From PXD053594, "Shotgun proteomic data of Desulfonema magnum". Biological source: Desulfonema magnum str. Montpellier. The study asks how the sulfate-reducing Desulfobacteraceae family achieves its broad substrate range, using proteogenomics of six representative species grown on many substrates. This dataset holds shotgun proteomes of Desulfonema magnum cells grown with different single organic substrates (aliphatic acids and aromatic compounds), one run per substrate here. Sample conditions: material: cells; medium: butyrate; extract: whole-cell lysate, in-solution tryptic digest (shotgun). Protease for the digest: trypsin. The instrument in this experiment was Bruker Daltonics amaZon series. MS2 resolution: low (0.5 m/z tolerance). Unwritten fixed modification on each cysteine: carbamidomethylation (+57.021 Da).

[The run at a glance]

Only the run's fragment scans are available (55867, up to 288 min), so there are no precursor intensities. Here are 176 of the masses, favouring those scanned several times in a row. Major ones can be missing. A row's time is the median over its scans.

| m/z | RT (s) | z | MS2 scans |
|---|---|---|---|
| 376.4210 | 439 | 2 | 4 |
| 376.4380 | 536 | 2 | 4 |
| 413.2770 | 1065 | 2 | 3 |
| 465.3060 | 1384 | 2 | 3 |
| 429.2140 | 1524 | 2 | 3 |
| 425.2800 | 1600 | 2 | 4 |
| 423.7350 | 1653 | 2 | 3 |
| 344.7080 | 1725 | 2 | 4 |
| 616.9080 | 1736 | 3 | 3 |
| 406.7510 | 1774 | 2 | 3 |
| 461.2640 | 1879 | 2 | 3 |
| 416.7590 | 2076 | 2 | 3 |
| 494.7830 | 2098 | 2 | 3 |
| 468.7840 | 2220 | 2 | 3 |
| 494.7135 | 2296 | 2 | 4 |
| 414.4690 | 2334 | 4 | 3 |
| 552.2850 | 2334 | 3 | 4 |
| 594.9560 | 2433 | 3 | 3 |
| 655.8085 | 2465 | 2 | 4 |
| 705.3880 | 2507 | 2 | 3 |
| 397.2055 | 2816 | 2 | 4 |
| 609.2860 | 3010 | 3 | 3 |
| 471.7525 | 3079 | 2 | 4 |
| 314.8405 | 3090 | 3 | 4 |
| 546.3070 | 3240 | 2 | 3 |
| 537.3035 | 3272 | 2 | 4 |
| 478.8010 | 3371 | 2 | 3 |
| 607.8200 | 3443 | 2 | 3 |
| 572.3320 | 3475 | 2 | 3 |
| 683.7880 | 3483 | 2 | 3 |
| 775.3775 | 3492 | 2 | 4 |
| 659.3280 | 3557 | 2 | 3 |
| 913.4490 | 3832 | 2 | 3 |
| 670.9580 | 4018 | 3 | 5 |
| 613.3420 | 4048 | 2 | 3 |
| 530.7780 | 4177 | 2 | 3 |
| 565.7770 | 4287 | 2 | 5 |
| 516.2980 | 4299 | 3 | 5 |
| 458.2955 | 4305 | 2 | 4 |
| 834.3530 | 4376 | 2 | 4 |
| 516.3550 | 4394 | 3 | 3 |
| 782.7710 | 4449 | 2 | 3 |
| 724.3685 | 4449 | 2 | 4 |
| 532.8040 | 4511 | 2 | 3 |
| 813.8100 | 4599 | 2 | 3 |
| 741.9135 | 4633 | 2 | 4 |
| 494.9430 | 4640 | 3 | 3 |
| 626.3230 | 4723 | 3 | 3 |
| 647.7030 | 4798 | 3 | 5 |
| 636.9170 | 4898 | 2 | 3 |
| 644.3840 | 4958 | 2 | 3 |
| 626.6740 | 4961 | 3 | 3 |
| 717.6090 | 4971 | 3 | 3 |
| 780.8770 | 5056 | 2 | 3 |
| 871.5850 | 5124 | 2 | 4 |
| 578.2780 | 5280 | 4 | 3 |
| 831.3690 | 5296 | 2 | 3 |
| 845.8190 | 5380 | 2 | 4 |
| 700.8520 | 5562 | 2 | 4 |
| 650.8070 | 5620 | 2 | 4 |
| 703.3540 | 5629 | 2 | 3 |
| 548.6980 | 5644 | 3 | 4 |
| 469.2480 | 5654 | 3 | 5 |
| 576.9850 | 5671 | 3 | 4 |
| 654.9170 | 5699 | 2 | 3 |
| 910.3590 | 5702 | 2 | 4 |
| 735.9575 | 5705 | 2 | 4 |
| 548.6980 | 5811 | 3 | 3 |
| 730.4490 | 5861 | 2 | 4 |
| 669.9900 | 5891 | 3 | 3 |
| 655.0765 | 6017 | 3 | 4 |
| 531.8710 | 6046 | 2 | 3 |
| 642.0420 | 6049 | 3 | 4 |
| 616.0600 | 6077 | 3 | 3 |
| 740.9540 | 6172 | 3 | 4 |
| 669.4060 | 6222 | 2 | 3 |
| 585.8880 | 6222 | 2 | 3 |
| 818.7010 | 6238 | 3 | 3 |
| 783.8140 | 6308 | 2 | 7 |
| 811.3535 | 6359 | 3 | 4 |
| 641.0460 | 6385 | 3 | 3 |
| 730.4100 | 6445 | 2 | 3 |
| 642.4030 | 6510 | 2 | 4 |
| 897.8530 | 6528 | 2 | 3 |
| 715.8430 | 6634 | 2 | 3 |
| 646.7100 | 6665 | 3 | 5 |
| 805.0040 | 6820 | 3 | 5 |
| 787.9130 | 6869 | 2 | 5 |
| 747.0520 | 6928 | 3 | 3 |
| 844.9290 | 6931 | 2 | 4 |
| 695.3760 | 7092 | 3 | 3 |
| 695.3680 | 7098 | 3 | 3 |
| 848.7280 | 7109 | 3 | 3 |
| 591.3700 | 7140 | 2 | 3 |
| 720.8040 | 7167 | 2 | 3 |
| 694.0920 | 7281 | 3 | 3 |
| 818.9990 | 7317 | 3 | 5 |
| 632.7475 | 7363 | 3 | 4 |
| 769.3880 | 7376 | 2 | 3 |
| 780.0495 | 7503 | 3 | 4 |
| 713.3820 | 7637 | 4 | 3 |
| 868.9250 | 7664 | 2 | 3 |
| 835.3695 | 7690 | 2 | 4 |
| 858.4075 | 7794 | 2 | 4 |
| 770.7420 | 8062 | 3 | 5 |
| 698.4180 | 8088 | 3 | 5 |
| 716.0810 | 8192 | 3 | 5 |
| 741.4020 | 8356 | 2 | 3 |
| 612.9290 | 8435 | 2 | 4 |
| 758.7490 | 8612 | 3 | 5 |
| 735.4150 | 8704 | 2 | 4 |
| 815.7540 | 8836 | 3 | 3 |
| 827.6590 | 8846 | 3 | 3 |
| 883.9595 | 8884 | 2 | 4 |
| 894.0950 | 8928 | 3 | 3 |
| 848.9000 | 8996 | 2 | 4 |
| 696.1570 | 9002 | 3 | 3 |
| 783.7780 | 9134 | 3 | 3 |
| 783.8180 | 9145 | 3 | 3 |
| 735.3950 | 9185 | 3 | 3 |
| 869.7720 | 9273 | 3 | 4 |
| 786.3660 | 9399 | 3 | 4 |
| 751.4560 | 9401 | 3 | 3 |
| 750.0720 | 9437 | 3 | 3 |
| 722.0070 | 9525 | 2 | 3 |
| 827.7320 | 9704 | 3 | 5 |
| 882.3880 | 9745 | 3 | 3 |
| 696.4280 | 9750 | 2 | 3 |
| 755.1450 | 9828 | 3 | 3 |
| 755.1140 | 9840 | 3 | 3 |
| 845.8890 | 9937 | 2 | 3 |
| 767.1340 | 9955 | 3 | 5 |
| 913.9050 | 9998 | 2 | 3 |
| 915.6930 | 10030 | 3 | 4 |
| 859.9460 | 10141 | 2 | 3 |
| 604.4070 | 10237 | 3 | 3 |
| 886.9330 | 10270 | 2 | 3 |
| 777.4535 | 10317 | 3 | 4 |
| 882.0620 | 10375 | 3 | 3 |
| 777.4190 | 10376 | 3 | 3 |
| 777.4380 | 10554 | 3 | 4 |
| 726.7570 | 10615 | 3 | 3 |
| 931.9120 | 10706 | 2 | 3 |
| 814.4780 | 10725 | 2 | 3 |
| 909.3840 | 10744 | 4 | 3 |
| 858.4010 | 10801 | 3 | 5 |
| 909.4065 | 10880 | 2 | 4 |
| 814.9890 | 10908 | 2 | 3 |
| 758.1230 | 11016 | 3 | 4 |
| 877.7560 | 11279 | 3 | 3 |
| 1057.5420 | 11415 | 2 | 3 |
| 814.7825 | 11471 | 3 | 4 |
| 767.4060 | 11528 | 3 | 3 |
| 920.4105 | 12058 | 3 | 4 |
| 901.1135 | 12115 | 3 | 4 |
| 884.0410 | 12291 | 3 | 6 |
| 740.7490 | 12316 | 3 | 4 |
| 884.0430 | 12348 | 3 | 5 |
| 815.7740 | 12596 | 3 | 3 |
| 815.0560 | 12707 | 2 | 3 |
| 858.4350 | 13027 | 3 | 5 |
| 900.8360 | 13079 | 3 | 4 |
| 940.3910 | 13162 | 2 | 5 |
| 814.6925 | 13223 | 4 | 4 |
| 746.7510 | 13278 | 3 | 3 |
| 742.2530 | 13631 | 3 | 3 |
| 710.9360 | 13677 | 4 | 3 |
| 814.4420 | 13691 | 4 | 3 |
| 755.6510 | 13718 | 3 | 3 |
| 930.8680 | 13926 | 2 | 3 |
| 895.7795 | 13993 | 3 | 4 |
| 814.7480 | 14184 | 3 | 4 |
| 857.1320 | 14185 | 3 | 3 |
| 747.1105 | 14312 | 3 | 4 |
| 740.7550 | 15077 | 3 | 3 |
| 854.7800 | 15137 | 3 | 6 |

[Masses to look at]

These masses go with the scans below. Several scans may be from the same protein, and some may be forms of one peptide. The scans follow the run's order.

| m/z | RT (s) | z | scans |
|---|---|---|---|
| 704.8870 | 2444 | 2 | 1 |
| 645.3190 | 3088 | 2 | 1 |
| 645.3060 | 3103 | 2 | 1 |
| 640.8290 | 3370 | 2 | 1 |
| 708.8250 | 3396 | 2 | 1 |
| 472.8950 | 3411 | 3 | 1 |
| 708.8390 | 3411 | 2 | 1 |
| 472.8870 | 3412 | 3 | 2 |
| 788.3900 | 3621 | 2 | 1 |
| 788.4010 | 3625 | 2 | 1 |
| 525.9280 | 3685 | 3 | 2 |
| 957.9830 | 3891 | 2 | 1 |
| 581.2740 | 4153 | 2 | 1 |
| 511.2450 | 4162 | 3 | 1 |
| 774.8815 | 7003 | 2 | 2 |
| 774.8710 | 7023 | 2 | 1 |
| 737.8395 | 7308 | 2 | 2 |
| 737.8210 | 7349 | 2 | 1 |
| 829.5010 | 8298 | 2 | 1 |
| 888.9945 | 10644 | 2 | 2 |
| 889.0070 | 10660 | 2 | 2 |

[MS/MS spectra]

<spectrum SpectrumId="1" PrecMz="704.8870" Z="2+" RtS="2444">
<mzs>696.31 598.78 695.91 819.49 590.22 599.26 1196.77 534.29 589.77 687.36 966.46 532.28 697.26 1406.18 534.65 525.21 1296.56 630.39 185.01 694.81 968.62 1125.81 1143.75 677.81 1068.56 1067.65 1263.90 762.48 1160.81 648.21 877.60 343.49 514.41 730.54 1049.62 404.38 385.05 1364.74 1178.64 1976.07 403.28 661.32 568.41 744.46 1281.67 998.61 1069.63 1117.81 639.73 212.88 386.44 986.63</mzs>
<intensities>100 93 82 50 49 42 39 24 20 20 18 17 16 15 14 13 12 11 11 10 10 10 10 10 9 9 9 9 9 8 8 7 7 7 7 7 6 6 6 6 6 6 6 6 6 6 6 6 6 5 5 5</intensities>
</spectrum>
Labelled peaks:
y3 +QKK: 403.28
y4 +E: 532.28
y5 +E: 661.32
y6 +T: 762.48
y7 +G: 819.49
y8 +F: 966.46
y9 +T: 1067.65
y9(2+): 534.29
y10 +E: 1196.77
y10(2+): 598.78
y11(2+) +V: 648.21
b5: 590.22
b8 +GTE: 877.60
y3-18: 385.05
y4-18: 514.41
y6-18: 744.46
y9-18: 1049.62
y9-18(2+): 525.21
y10-18: 1178.64
y10-18(2+): 589.77
b7-18: 730.54
a2: 185.01
parent-18(2+): 696.31
Likeliest peptide: LVETFGTEEQKK [99%]

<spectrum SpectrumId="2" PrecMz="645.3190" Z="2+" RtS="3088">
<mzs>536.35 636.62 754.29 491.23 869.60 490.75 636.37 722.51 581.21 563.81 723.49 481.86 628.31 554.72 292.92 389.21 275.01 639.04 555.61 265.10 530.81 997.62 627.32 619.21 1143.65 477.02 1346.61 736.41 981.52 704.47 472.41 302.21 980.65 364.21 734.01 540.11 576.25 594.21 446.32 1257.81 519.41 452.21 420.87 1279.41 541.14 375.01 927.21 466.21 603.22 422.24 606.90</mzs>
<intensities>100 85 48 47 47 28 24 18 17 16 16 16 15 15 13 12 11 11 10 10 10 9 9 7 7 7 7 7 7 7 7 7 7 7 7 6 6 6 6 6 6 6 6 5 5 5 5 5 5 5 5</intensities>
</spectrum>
Labelled peaks:
y3 +NKK: 389.21
y4 +F: 536.35
y6 +AD: 722.51
y7 +F: 869.60
y8 +Q: 997.62
y9(2+) +E: 563.81
b2 +YE: 292.92
b5 +QFA: 639.04
b6 +D: 754.29
b9 +FNK: 1143.65
y4-17: 519.41
y6-18: 704.47
y9-18(2+): 554.72
b6-18: 736.41
a2: 265.10
a4: 540.11
b2-18 or y2: 275.01
parent-18(2+): 636.62
Likeliest peptide: YEQFADFNKK [99%]

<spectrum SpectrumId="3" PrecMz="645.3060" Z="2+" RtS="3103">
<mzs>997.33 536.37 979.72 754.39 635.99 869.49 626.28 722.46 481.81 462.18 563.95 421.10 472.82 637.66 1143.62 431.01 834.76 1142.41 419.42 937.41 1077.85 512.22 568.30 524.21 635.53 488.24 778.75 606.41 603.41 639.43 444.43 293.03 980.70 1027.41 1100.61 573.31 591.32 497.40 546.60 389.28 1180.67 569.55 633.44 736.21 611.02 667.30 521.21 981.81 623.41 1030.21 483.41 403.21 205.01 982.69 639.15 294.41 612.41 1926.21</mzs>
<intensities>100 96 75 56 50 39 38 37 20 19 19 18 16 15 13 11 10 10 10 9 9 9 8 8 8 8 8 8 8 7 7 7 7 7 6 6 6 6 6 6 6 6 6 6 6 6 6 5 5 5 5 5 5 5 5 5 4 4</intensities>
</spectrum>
Same precursor as scan 2 and at about the same time. Recurring here: that scan's b5, b6, b9, y3, y4, y6, y7 and y9(2+).
Labelled peaks:
y3 +NKK: 389.28
y4 +F: 536.37
y6 +AD: 722.46
y7 +F: 869.49
y9(2+) +EQ: 563.95
b2 +YE: 293.03
b3 +Q: 421.10
b4 +F: 568.30
b5 +A: 639.43
b6 +D: 754.39
b9 +FNK: 1143.62
y5-18: 633.44
b3-18: 403.21
b6-18: 736.21
y8 or b8-18: 997.33
parent-18(2+): 635.99
Likeliest peptide: YEQFADFNKK [99%]

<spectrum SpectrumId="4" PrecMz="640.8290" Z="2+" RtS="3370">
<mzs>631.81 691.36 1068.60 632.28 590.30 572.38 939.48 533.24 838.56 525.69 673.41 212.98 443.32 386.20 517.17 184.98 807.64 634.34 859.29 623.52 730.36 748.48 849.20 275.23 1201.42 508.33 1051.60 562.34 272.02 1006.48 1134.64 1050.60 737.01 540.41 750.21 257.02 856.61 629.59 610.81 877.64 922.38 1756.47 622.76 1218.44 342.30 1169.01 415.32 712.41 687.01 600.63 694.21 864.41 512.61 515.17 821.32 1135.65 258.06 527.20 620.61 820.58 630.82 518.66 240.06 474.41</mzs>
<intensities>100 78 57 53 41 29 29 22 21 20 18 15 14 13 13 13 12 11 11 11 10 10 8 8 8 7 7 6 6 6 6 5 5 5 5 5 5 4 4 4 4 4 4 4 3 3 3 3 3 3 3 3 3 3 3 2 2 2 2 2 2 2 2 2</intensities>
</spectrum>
Against scan 1, this peptide measures about 128.12 Da lighter. The peaks in common include that scan's b5 and b8. Moved by the same mass: scan 1's y3 to 275.23 (y2 here), y5 to 533.24 (y4 here), y6 to 634.34 (y5 here), y7 to 691.36 (y6 here), y8 to 838.56 (y7 here).
Labelled peaks:
y2 +QK: 275.23
y4 +EE: 533.24
y5 +T: 634.34
y6 +G: 691.36
y7 +F: 838.56
y8 +T: 939.48
y9 +E: 1068.60
b3 +LVE: 342.30
b4 +T: 443.32
b5 +F: 590.30
b7 +GT: 748.48
b8 +E: 877.64
b9 +E: 1006.48
b10 +Q: 1134.64
y3-18: 386.20
y6-18: 673.41
y7-17: 821.32
y8-17: 922.38
y9-18: 1050.60
y9-17: 1051.60
y9-18(2+): 525.69
b5-18: 572.38
b7-18: 730.36
a4: 415.32
a5: 562.34
parent-18(2+): 631.81
b10 isotope: 1135.65
Likeliest peptide: LVETFGTEEQK [99%]

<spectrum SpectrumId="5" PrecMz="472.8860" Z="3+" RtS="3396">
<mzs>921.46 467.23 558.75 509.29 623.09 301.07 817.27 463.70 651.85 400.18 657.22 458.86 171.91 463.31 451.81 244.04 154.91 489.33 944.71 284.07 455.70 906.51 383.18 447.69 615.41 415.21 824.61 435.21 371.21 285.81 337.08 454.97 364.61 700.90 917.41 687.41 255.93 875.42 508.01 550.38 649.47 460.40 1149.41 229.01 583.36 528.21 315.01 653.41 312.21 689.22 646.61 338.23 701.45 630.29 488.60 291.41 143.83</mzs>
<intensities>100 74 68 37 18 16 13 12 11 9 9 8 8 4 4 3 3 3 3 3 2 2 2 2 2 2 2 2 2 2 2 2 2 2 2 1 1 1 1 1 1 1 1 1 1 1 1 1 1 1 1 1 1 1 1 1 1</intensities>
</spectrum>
Labelled peaks:
y2 +HK: 284.07
y6: 817.27
y7(2+) +V: 458.86
y8(2+) +T: 509.29
y9(2+) +V: 558.75
y10(2+) +E: 623.09
y11(2+) +G: 651.85
b2 +NG: 171.91
b3 +E: 301.07
b4 +V: 400.18
b2-17: 154.91
b4-17: 383.18
parent-18(3+): 467.23
Likeliest peptide: NGEVTVPECFHK [99%]

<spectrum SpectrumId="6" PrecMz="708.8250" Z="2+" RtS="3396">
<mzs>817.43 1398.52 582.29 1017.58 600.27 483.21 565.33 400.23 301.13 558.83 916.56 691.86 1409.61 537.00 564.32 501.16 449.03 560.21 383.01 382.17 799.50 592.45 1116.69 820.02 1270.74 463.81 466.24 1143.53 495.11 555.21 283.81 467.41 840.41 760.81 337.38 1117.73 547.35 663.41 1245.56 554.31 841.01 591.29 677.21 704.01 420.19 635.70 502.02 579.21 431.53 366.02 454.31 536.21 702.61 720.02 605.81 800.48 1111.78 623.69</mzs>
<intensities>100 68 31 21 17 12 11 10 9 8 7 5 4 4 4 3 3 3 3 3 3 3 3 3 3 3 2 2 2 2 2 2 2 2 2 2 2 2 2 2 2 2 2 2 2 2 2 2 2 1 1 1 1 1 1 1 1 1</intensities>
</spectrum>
Same neutral mass as scan 5, in a different charge state and at about the same time. Recurring here: scan 5's b3, b4, y6 and y9(2+).
Labelled peaks:
y6: 817.43
y7 +V: 916.56
y8 +T: 1017.58
y9(2+) +V: 558.83
b3 +NGE: 301.13
b4 +V: 400.23
b5 +T: 501.16
b6 +V: 600.27
b11: 1270.74
y6-18: 799.50
b4-18: 382.17
b5-18: 483.21
b6-18: 582.29
Likeliest peptide: NGEVTVPECFHK [99%]

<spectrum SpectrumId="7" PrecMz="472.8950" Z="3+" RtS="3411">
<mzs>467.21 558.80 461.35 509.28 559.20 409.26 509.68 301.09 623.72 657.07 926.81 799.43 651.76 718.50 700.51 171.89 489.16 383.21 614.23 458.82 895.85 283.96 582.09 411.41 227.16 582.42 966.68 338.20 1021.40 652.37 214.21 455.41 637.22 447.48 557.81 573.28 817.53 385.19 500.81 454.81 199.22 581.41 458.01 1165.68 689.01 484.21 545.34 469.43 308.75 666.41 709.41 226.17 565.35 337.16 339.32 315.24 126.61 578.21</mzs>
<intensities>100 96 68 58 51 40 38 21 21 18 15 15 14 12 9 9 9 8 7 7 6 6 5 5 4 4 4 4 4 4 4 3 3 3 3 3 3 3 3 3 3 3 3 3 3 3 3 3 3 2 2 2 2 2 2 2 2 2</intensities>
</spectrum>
Same precursor as scan 5 and at about the same time. Recurring here: scan 5's b2, y7(2+), y8(2+), y9(2+) and y11(2+).
Labelled peaks:
y6(2+): 409.26
y7(2+) +V: 458.82
y8(2+) +T: 509.28
y9(2+) +V: 558.80
y10(2+) +E: 623.72
y11(2+) +G: 651.76
b2 +NG: 171.89
b3 or b6(2+): 301.09
Likeliest peptide: NGEVTVPECFHK [99%]

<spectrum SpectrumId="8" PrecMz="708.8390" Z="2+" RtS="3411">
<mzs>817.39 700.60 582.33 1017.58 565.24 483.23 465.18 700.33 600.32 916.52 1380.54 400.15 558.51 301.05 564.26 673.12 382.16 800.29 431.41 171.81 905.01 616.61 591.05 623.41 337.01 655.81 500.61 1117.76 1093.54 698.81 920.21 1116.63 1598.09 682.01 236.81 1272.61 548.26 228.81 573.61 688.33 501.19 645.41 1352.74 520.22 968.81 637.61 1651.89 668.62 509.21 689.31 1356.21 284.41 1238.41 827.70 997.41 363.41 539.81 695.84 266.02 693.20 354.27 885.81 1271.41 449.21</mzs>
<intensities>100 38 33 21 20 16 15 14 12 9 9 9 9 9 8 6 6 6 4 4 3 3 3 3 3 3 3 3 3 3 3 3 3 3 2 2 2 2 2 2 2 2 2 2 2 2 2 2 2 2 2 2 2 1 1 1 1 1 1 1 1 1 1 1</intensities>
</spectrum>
The same neutral mass as scan 5, at another charge and at about the same time. The peaks in common include scan 5's b3, b4, y6 and y10(2+).
Labelled peaks:
y3 +FHK: 431.41
y4 +C: 591.05
y6 +PE: 817.39
y7 +V: 916.52
y8 +T: 1017.58
y10(2+) +EV: 623.41
b3 +NGE: 301.05
b4 +V: 400.15
b5 +T: 501.19
b6 +V: 600.32
y6-17: 800.29
b4-18: 382.16
b5-18: 483.23
b6-18: 582.33
Likeliest peptide: NGEVTVPECFHK [99%]

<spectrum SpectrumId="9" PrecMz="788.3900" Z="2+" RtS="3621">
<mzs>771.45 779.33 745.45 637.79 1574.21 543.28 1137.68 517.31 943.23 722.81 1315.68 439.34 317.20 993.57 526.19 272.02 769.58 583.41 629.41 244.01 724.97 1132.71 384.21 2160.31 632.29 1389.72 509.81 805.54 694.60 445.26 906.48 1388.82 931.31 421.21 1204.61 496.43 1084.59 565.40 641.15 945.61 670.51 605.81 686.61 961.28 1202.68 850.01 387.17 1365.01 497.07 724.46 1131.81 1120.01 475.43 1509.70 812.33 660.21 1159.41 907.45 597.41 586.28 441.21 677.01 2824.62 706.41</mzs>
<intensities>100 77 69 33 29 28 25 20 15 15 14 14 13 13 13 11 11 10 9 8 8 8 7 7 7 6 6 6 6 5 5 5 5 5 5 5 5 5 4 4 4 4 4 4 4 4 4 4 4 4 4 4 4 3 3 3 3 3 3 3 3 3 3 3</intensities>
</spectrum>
Labelled peaks:
y8: 805.54
y9 +T: 906.48
y10 +S: 993.57
y12 +GS: 1137.68
y13(2+) +H: 637.79
y14(2+) +L: 694.60
y15(2+) +G: 722.81
b4: 439.34
b5 +G: 496.43
b6 +S: 583.41
b7 +S: 670.51
b8 +T: 771.45
b10(2+) +CS: 509.81
b12 +LA: 1202.68
b13 +L: 1315.68
b4-18: 421.21
b6-18: 565.40
parent-18(2+): 779.33
y9 isotope: 907.45
Likeliest peptide: MGLHGSSTCSLALGGK [99%]

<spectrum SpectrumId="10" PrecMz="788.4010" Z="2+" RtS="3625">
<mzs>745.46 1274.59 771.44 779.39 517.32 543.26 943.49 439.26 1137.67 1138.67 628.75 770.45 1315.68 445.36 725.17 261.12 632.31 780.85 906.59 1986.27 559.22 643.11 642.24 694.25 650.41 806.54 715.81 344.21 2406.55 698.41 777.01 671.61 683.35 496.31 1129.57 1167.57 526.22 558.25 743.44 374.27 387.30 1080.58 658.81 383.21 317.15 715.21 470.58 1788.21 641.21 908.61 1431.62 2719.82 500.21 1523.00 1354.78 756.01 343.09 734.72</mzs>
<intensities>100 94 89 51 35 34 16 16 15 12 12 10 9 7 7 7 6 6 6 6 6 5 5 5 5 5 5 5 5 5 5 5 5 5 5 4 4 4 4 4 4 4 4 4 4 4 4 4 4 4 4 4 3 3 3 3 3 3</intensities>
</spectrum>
The same precursor as scan 9 and at about the same time. Recurring here: that scan's b4, b5, b8, b13, y9 and y12.
Labelled peaks:
y3 +GGK: 261.12
y4 +L: 374.27
y5 +A: 445.36
y9: 906.59
y11 +SS: 1080.58
y12 +G: 1137.67
y13 +H: 1274.59
b4: 439.26
b5 +G: 496.31
b8 +SST: 771.44
b13: 1315.68
y13-18(2+): 628.75
b14-18: 1354.78
a7: 642.24
a8: 743.44
parent-18(2+): 779.39
y12 isotope: 1138.67
Likeliest peptide: MGLHGSSTCSLALGGK [99%]

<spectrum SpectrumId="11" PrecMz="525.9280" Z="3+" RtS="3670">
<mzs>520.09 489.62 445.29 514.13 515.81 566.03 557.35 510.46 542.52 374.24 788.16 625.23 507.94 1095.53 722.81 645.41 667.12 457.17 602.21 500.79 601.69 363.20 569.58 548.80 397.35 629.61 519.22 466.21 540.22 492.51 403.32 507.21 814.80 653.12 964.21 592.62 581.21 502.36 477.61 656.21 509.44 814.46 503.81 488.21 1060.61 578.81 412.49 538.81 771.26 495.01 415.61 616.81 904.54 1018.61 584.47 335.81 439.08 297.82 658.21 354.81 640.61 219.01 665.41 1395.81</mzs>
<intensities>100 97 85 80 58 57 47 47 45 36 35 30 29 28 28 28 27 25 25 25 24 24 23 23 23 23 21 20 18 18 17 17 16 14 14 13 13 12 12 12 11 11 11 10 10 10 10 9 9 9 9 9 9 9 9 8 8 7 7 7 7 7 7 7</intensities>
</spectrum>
Same neutral mass as scan 9, in a different charge state. Shared peaks include that scan's b4, b8 and y15(2+).
Labelled peaks:
y4: 374.24
y5 +A: 445.29
y7 +SL: 645.41
y8(2+) +C: 403.32
y12(2+): 569.58
y15(2+) +GLH: 722.81
b4: 439.08
b7(2+) +GSS: 335.81
b8 +T: 771.26
b9(2+) +C: 466.21
b10 +S: 1018.61
b11(2+) +L: 566.03
b12(2+) +A: 602.21
b13(2+) +L: 658.21
b10-18(2+): 500.79
b11-18(2+): 557.35
parent-18(3+): 520.09
Likeliest peptide: MGLHGSSTCSLALGGK [99%]

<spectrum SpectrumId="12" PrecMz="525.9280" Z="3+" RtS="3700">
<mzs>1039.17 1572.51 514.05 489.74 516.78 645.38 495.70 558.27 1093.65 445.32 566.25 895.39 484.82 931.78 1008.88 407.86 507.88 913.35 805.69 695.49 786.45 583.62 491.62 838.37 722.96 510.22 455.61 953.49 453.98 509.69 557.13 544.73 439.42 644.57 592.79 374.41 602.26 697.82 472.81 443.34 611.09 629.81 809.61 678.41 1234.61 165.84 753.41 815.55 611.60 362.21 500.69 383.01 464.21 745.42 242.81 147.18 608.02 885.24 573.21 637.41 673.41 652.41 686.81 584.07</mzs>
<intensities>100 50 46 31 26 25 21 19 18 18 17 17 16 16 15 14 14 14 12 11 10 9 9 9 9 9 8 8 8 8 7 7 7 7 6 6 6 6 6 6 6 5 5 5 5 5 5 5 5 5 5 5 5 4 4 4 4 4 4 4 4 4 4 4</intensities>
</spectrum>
Same precursor as scan 11 and at about the same time. Recurring here: scan 11's b4, b11(2+), y4, y5, y7 and y15(2+).
Labelled peaks:
y1 +K: 147.18
y4 +LGG: 374.41
y5 +A: 445.32
y6 +L: 558.27
y7 +S: 645.38
y8 +C: 805.69
y9(2+) +T: 453.98
y15(2+): 722.96
b4: 439.42
b6 +GS: 583.62
b10(2+): 509.69
b11(2+) +L: 566.25
b14(2+) +ALG: 686.81
b7-18: 652.41
b8-18: 753.41
b9-18: 913.35
Likeliest peptide: MGLHGSSTCSLALGGK [99%]

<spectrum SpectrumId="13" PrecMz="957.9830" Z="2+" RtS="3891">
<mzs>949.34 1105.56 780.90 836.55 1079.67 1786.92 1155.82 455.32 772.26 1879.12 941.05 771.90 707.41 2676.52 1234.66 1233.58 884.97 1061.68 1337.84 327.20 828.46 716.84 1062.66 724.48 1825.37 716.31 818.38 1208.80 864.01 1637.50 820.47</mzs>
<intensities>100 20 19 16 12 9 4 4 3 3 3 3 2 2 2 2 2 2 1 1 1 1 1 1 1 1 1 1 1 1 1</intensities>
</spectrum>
Labelled peaks:
y6: 707.41
y7 +E: 836.55
y10 +PGD: 1105.56
b10: 1079.67
b10-18: 1061.68
parent-18(2+): 949.34
Likeliest peptide: EILPTQKPGDEEGCTLK [90%]

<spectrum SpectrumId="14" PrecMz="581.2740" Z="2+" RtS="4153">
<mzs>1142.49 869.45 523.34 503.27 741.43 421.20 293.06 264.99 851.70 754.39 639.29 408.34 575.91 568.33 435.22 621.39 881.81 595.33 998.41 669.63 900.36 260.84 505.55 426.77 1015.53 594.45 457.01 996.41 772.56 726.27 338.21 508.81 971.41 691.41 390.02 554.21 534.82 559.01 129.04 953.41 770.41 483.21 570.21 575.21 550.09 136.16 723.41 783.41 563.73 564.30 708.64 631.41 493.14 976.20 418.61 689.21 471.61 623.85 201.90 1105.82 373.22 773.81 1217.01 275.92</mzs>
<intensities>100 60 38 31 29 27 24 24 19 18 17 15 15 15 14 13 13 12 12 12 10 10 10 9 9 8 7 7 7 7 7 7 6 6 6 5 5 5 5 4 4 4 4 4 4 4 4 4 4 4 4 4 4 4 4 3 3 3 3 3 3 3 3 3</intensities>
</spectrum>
Relative to scan 3, the neutral mass is about 128.06 Da lighter. The peaks in common include that scan's b2, b3, b4, b5 and b6. Shifted by that mass: that scan's b9 to 1015.53 (b8 here), y4 to 408.34 (y3 here), y6 to 594.45 (y5 here), y7 to 741.43 (y6 here).
Labelled peaks:
y3 +FNK: 408.34
y4 +D: 523.34
y5 +A: 594.45
y6 +F: 741.43
y7 +Q: 869.45
y7(2+): 435.22
b2 +YE: 293.06
b3 +Q: 421.20
b4 +F: 568.33
b5 +A: 639.29
b6 +D: 754.39
b8 +FN: 1015.53
y6-18: 723.41
b5-18: 621.39
y8 or b8-17: 998.41
Likeliest peptide: YEQFADFNK [99%]

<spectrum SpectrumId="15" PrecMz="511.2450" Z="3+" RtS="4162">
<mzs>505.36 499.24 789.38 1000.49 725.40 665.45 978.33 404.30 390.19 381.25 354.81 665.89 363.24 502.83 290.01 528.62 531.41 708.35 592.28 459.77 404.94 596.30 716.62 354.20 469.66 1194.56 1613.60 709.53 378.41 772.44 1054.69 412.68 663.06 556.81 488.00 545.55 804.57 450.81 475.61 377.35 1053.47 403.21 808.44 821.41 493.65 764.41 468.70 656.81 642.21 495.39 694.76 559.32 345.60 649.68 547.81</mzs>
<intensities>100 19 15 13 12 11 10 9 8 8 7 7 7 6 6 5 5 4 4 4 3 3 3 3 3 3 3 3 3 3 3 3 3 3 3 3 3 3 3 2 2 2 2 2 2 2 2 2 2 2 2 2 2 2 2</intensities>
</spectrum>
Labelled peaks:
y3 +FSK: 381.25
y4 +N: 495.39
y5 +T: 596.30
y6 +E: 725.40
y7(2+) +V: 412.68
y9 +ET: 1054.69
y11(2+) +FK: 665.45
b6: 708.35
b7(2+) +V: 404.30
b8(2+) +E: 468.70
b7-18: 789.38
parent-18(3+): 505.36
Likeliest peptide: DSFKETVETNFSK [99%]

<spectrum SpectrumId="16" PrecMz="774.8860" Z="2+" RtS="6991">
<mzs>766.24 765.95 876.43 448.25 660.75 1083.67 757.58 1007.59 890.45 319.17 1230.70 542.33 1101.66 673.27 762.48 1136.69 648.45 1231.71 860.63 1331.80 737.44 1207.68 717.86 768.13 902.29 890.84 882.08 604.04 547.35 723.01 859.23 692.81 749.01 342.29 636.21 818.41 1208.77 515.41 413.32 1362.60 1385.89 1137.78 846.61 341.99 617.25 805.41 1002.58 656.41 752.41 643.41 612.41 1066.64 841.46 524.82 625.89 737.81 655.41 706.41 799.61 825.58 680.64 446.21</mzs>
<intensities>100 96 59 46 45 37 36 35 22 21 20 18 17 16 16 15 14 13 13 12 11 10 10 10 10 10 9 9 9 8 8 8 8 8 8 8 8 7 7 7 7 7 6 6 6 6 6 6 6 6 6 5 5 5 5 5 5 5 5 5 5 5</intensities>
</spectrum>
Labelled peaks:
y3 +TAK: 319.17
y4 +E: 448.25
y5 +V: 547.35
y6 +T: 648.45
y7 +N: 762.48
y8 +N: 876.43
y9 +M: 1007.59
y10 +E: 1136.69
y11 +A: 1207.68
y12(2+) +L: 660.75
b3 +DLL: 342.29
b4 +A: 413.32
b5 +E: 542.33
b6 +M: 673.27
b9 +NNT: 1002.58
b10 +V: 1101.66
b11 +E: 1230.70
b12 +T: 1331.80
b6-18: 655.41
b6-17: 656.41
b10-18: 1083.67
parent-18(2+): 766.24
y10 isotope: 1137.78
y11 isotope: 1208.77
b11 isotope: 1231.71
Likeliest peptide: DLLAEMNNTVETAK [99%]

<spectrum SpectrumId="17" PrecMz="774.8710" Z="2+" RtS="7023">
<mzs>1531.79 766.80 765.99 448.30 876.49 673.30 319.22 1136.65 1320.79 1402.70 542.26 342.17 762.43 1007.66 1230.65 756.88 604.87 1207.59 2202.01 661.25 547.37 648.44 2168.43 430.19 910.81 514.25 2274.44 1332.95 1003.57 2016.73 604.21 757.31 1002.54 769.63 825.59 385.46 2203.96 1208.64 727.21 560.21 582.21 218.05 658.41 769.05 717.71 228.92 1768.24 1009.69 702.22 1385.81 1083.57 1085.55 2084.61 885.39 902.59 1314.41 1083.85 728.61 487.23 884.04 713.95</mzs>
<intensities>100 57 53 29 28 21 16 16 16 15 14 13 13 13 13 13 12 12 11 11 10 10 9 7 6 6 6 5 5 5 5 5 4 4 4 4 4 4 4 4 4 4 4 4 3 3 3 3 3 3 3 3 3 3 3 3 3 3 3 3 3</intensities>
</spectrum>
The same precursor as scan 16. Recurring here: scan 16's y4, y5, y6, y7, y8, y9, y10 and y11.
Labelled peaks:
y2 +AK: 218.05
y3 +T: 319.22
y4 +E: 448.30
y5 +V: 547.37
y6 +T: 648.44
y7 +N: 762.43
y8 +N: 876.49
y9 +M: 1007.66
y10 +E: 1136.65
y11 +A: 1207.59
y11(2+): 604.21
y12 +L: 1320.79
y12(2+): 661.25
y13(2+) +L: 717.71
b3 +DLL: 342.17
b5 +AE: 542.26
b6 +M: 673.30
b9 +NNT: 1002.54
b11 +VE: 1230.65
b13 +TA: 1402.70
b10-18: 1083.57
b13-17: 1385.81
a5: 514.25
parent-18(2+): 765.99
parent-17(2+): 766.80
y11 isotope: 1208.64
Likeliest peptide: DLLAEMNNTVETAK [99%]

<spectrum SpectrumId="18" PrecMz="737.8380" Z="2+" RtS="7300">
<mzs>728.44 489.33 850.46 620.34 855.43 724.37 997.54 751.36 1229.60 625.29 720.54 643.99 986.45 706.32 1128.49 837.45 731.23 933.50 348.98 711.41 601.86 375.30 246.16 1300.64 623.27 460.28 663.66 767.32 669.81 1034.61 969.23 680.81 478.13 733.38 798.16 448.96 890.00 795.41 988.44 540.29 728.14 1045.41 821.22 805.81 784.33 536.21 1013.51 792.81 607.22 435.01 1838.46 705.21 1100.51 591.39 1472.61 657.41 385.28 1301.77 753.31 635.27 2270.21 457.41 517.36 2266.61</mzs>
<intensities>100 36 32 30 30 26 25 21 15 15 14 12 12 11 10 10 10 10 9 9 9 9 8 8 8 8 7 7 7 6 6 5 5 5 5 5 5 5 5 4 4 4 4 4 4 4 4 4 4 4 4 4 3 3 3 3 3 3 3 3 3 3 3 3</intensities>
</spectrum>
Labelled peaks:
y2 +AR: 246.16
y3 +E: 375.30
y4 +N: 489.33
y5 +M: 620.34
y6 +M: 751.36
y7 +V: 850.46
y8 +F: 997.54
y9 +M: 1128.49
y11(2+) +SA: 643.99
b5: 478.13
b6 +F: 625.29
b7 +V: 724.37
b8 +M: 855.43
b9 +M: 986.45
b10 +N: 1100.51
b11 +E: 1229.60
b12 +A: 1300.64
y6-18: 733.38
y10-18(2+): 591.39
b5-18: 460.28
b6-18: 607.22
b7-18: 706.32
b8-18: 837.45
parent-18(2+): 728.44
b12 isotope: 1301.77
Likeliest peptide: GMSAMFVMMNEAR [99%]

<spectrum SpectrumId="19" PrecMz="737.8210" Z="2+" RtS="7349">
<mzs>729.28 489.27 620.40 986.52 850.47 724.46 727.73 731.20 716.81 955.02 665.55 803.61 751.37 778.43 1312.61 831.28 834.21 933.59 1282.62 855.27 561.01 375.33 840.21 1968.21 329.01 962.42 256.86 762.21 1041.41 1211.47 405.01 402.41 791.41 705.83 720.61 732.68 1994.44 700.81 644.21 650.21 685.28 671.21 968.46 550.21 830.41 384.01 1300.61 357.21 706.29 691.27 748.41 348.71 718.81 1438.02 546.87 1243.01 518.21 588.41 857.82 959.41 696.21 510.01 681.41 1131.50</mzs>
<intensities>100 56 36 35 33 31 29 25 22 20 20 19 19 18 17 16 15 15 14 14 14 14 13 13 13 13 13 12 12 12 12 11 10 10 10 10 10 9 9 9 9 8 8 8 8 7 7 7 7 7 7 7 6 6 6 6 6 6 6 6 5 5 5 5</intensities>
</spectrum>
The same precursor as scan 18. Recurring here: scan 18's b9, b12, y3, y4, y5, y6, y7 and y11(2+).
Labelled peaks:
y3 +EAR: 375.33
y4 +N: 489.27
y5 +M: 620.40
y6 +M: 751.37
y7 +V: 850.47
y11(2+): 644.21
b7: 724.46
b9 +MM: 986.52
b12 +NEA: 1300.61
y3-18: 357.21
b7-18: 706.29
b9-18: 968.46
b11-18: 1211.47
b12-18: 1282.62
parent-18(2+): 729.28
Likeliest peptide: GMSAMFVMMNEAR [99%]

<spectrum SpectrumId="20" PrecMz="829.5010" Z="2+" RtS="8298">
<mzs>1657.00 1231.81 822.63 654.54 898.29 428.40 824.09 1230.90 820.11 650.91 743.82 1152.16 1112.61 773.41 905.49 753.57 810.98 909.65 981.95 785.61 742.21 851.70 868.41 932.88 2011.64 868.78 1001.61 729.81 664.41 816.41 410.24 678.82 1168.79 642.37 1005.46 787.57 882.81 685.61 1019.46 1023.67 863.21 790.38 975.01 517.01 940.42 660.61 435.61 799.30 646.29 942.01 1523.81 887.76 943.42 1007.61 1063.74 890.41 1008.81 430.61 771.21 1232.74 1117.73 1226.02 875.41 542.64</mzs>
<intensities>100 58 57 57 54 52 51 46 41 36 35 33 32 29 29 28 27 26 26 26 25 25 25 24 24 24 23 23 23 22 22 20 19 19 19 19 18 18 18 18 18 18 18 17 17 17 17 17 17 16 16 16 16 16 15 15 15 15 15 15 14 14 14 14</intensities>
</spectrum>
Labelled peaks:
y4: 428.40
y6 +LI: 654.54
y7 +V: 753.57
y8 +D: 868.41
y9 +I: 981.95
y11 +GL: 1152.16
b7: 790.38
b8 +D: 905.49
b10 +VL: 1117.73
b11 +I: 1230.90
y4-18: 410.24
y8-17: 851.70
b6-17: 660.61
b7-17: 773.41
parent-18(2+): 820.11
Likeliest peptide: SKYQGLIDVLIPIAK [99%]

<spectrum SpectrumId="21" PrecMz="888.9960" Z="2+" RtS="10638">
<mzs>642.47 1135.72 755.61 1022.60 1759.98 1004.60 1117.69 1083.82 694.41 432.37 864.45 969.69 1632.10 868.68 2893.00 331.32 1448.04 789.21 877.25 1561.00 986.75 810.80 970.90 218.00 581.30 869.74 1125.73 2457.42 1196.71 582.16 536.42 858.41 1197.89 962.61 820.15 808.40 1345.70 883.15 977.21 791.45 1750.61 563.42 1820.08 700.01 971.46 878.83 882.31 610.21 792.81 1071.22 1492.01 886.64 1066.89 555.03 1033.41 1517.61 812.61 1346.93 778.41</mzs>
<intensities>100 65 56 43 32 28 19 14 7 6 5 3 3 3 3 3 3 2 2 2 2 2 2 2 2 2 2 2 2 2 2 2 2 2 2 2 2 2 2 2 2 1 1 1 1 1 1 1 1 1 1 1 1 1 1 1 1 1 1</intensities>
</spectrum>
Labelled peaks:
y3 +LAK: 331.32
y4 +T: 432.37
y6 +PL: 642.47
y7 +I: 755.61
y8 +L: 868.68
y9 +T: 969.69
y10 +N: 1083.82
b5: 581.30
b6 +I: 694.41
b9 +NTL: 1022.60
b10 +I: 1135.72
b7-17: 791.45
b9-18: 1004.60
b10-18: 1117.69
y8 isotope: 869.74
Likeliest peptide: SAQFFINTLIPLTLAK [99%]

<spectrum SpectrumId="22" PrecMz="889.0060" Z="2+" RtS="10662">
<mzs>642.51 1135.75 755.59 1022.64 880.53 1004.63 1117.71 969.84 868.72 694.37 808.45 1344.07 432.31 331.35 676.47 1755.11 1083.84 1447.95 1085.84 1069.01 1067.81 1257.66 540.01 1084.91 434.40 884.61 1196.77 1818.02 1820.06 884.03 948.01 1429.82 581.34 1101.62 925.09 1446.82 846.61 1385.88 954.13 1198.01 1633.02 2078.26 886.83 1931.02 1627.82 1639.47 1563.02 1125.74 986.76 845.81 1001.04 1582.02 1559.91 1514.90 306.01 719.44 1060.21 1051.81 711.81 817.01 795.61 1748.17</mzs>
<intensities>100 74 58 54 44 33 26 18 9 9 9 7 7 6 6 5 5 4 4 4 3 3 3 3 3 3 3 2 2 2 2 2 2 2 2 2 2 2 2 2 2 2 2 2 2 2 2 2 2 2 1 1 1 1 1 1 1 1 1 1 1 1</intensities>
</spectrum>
The same precursor as scan 21 and at about the same time. Recurring here: that scan's b10, y3, y4, y6, y7, y8, y9 and y10.
Labelled peaks:
y3 +LAK: 331.35
y4 +T: 432.31
y6 +PL: 642.51
y7 +I: 755.59
y8 +L: 868.72
y9 +T: 969.84
y10 +N: 1083.84
y11 +I: 1196.77
y12 +F: 1344.07
b4: 434.40
b5 +F: 581.34
b6 +I: 694.37
b7 +N: 808.45
b9 +TL: 1022.64
b10 +I: 1135.75
b6-18: 676.47
b9-18: 1004.63
b10-18: 1117.71
b13-17: 1429.82
y10 isotope: 1084.91
Likeliest peptide: SAQFFINTLIPLTLAK [99%]

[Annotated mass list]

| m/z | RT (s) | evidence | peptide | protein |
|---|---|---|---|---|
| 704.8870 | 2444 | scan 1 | LVETFGTEEQKK | acdA2 |
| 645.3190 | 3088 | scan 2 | YEQFADFNKK | acdA2 |
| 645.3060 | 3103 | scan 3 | YEQFADFNKK | acdA2 |
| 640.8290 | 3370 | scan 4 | LVETFGTEEQK | acdA2 |
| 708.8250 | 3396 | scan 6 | NGEVTVPECFHK | acdA2 |
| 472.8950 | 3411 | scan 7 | NGEVTVPECFHK | acdA2 |
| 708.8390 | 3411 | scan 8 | NGEVTVPECFHK | acdA2 |
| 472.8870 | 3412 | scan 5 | NGEVTVPECFHK | acdA2 |
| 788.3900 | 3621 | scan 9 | MGLHGSSTCSLALGGK | acdA2 |
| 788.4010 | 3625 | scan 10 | MGLHGSSTCSLALGGK | acdA2 |
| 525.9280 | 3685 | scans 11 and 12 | MGLHGSSTCSLALGGK | acdA2 |
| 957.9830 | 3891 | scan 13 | EILPTQKPGDEEGCTLK | acdA2 |
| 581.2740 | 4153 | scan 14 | YEQFADFNK | acdA2 |
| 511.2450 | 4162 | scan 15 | DSFKETVETNFSK | Uncharacterized protein (A0A975BNC4) |
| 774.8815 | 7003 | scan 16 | DLLAEMNNTVETAK | acdA2 |
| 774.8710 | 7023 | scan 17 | DLLAEMNNTVETAK | acdA2 |
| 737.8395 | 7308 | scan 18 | GMSAMFVMMNEAR | acdA2 |
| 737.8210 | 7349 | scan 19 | GMSAMFVMMNEAR | acdA2 |
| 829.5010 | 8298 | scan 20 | SKYQGLIDVLIPIAK | acdA2 |
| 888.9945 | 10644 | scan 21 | SAQFFINTLIPLTLAK | acdA2 |
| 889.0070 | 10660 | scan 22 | SAQFFINTLIPLTLAK | acdA2 |

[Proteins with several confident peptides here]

- Scans 1, 2, 3, 4, 5, 6, 7, 8, 9, 10, 11, 12, 13, 14, 16, 17, 18, 19, 20, 21 and 22: 11 peptides of Acyl-CoA dehydrogenase (acdA2, A0A975BLY8). These scans cover residues 27-36, 52-80, 136-147, 257-272, 286-298, 385-399, 467-480 and 566-581 of its 603 residues.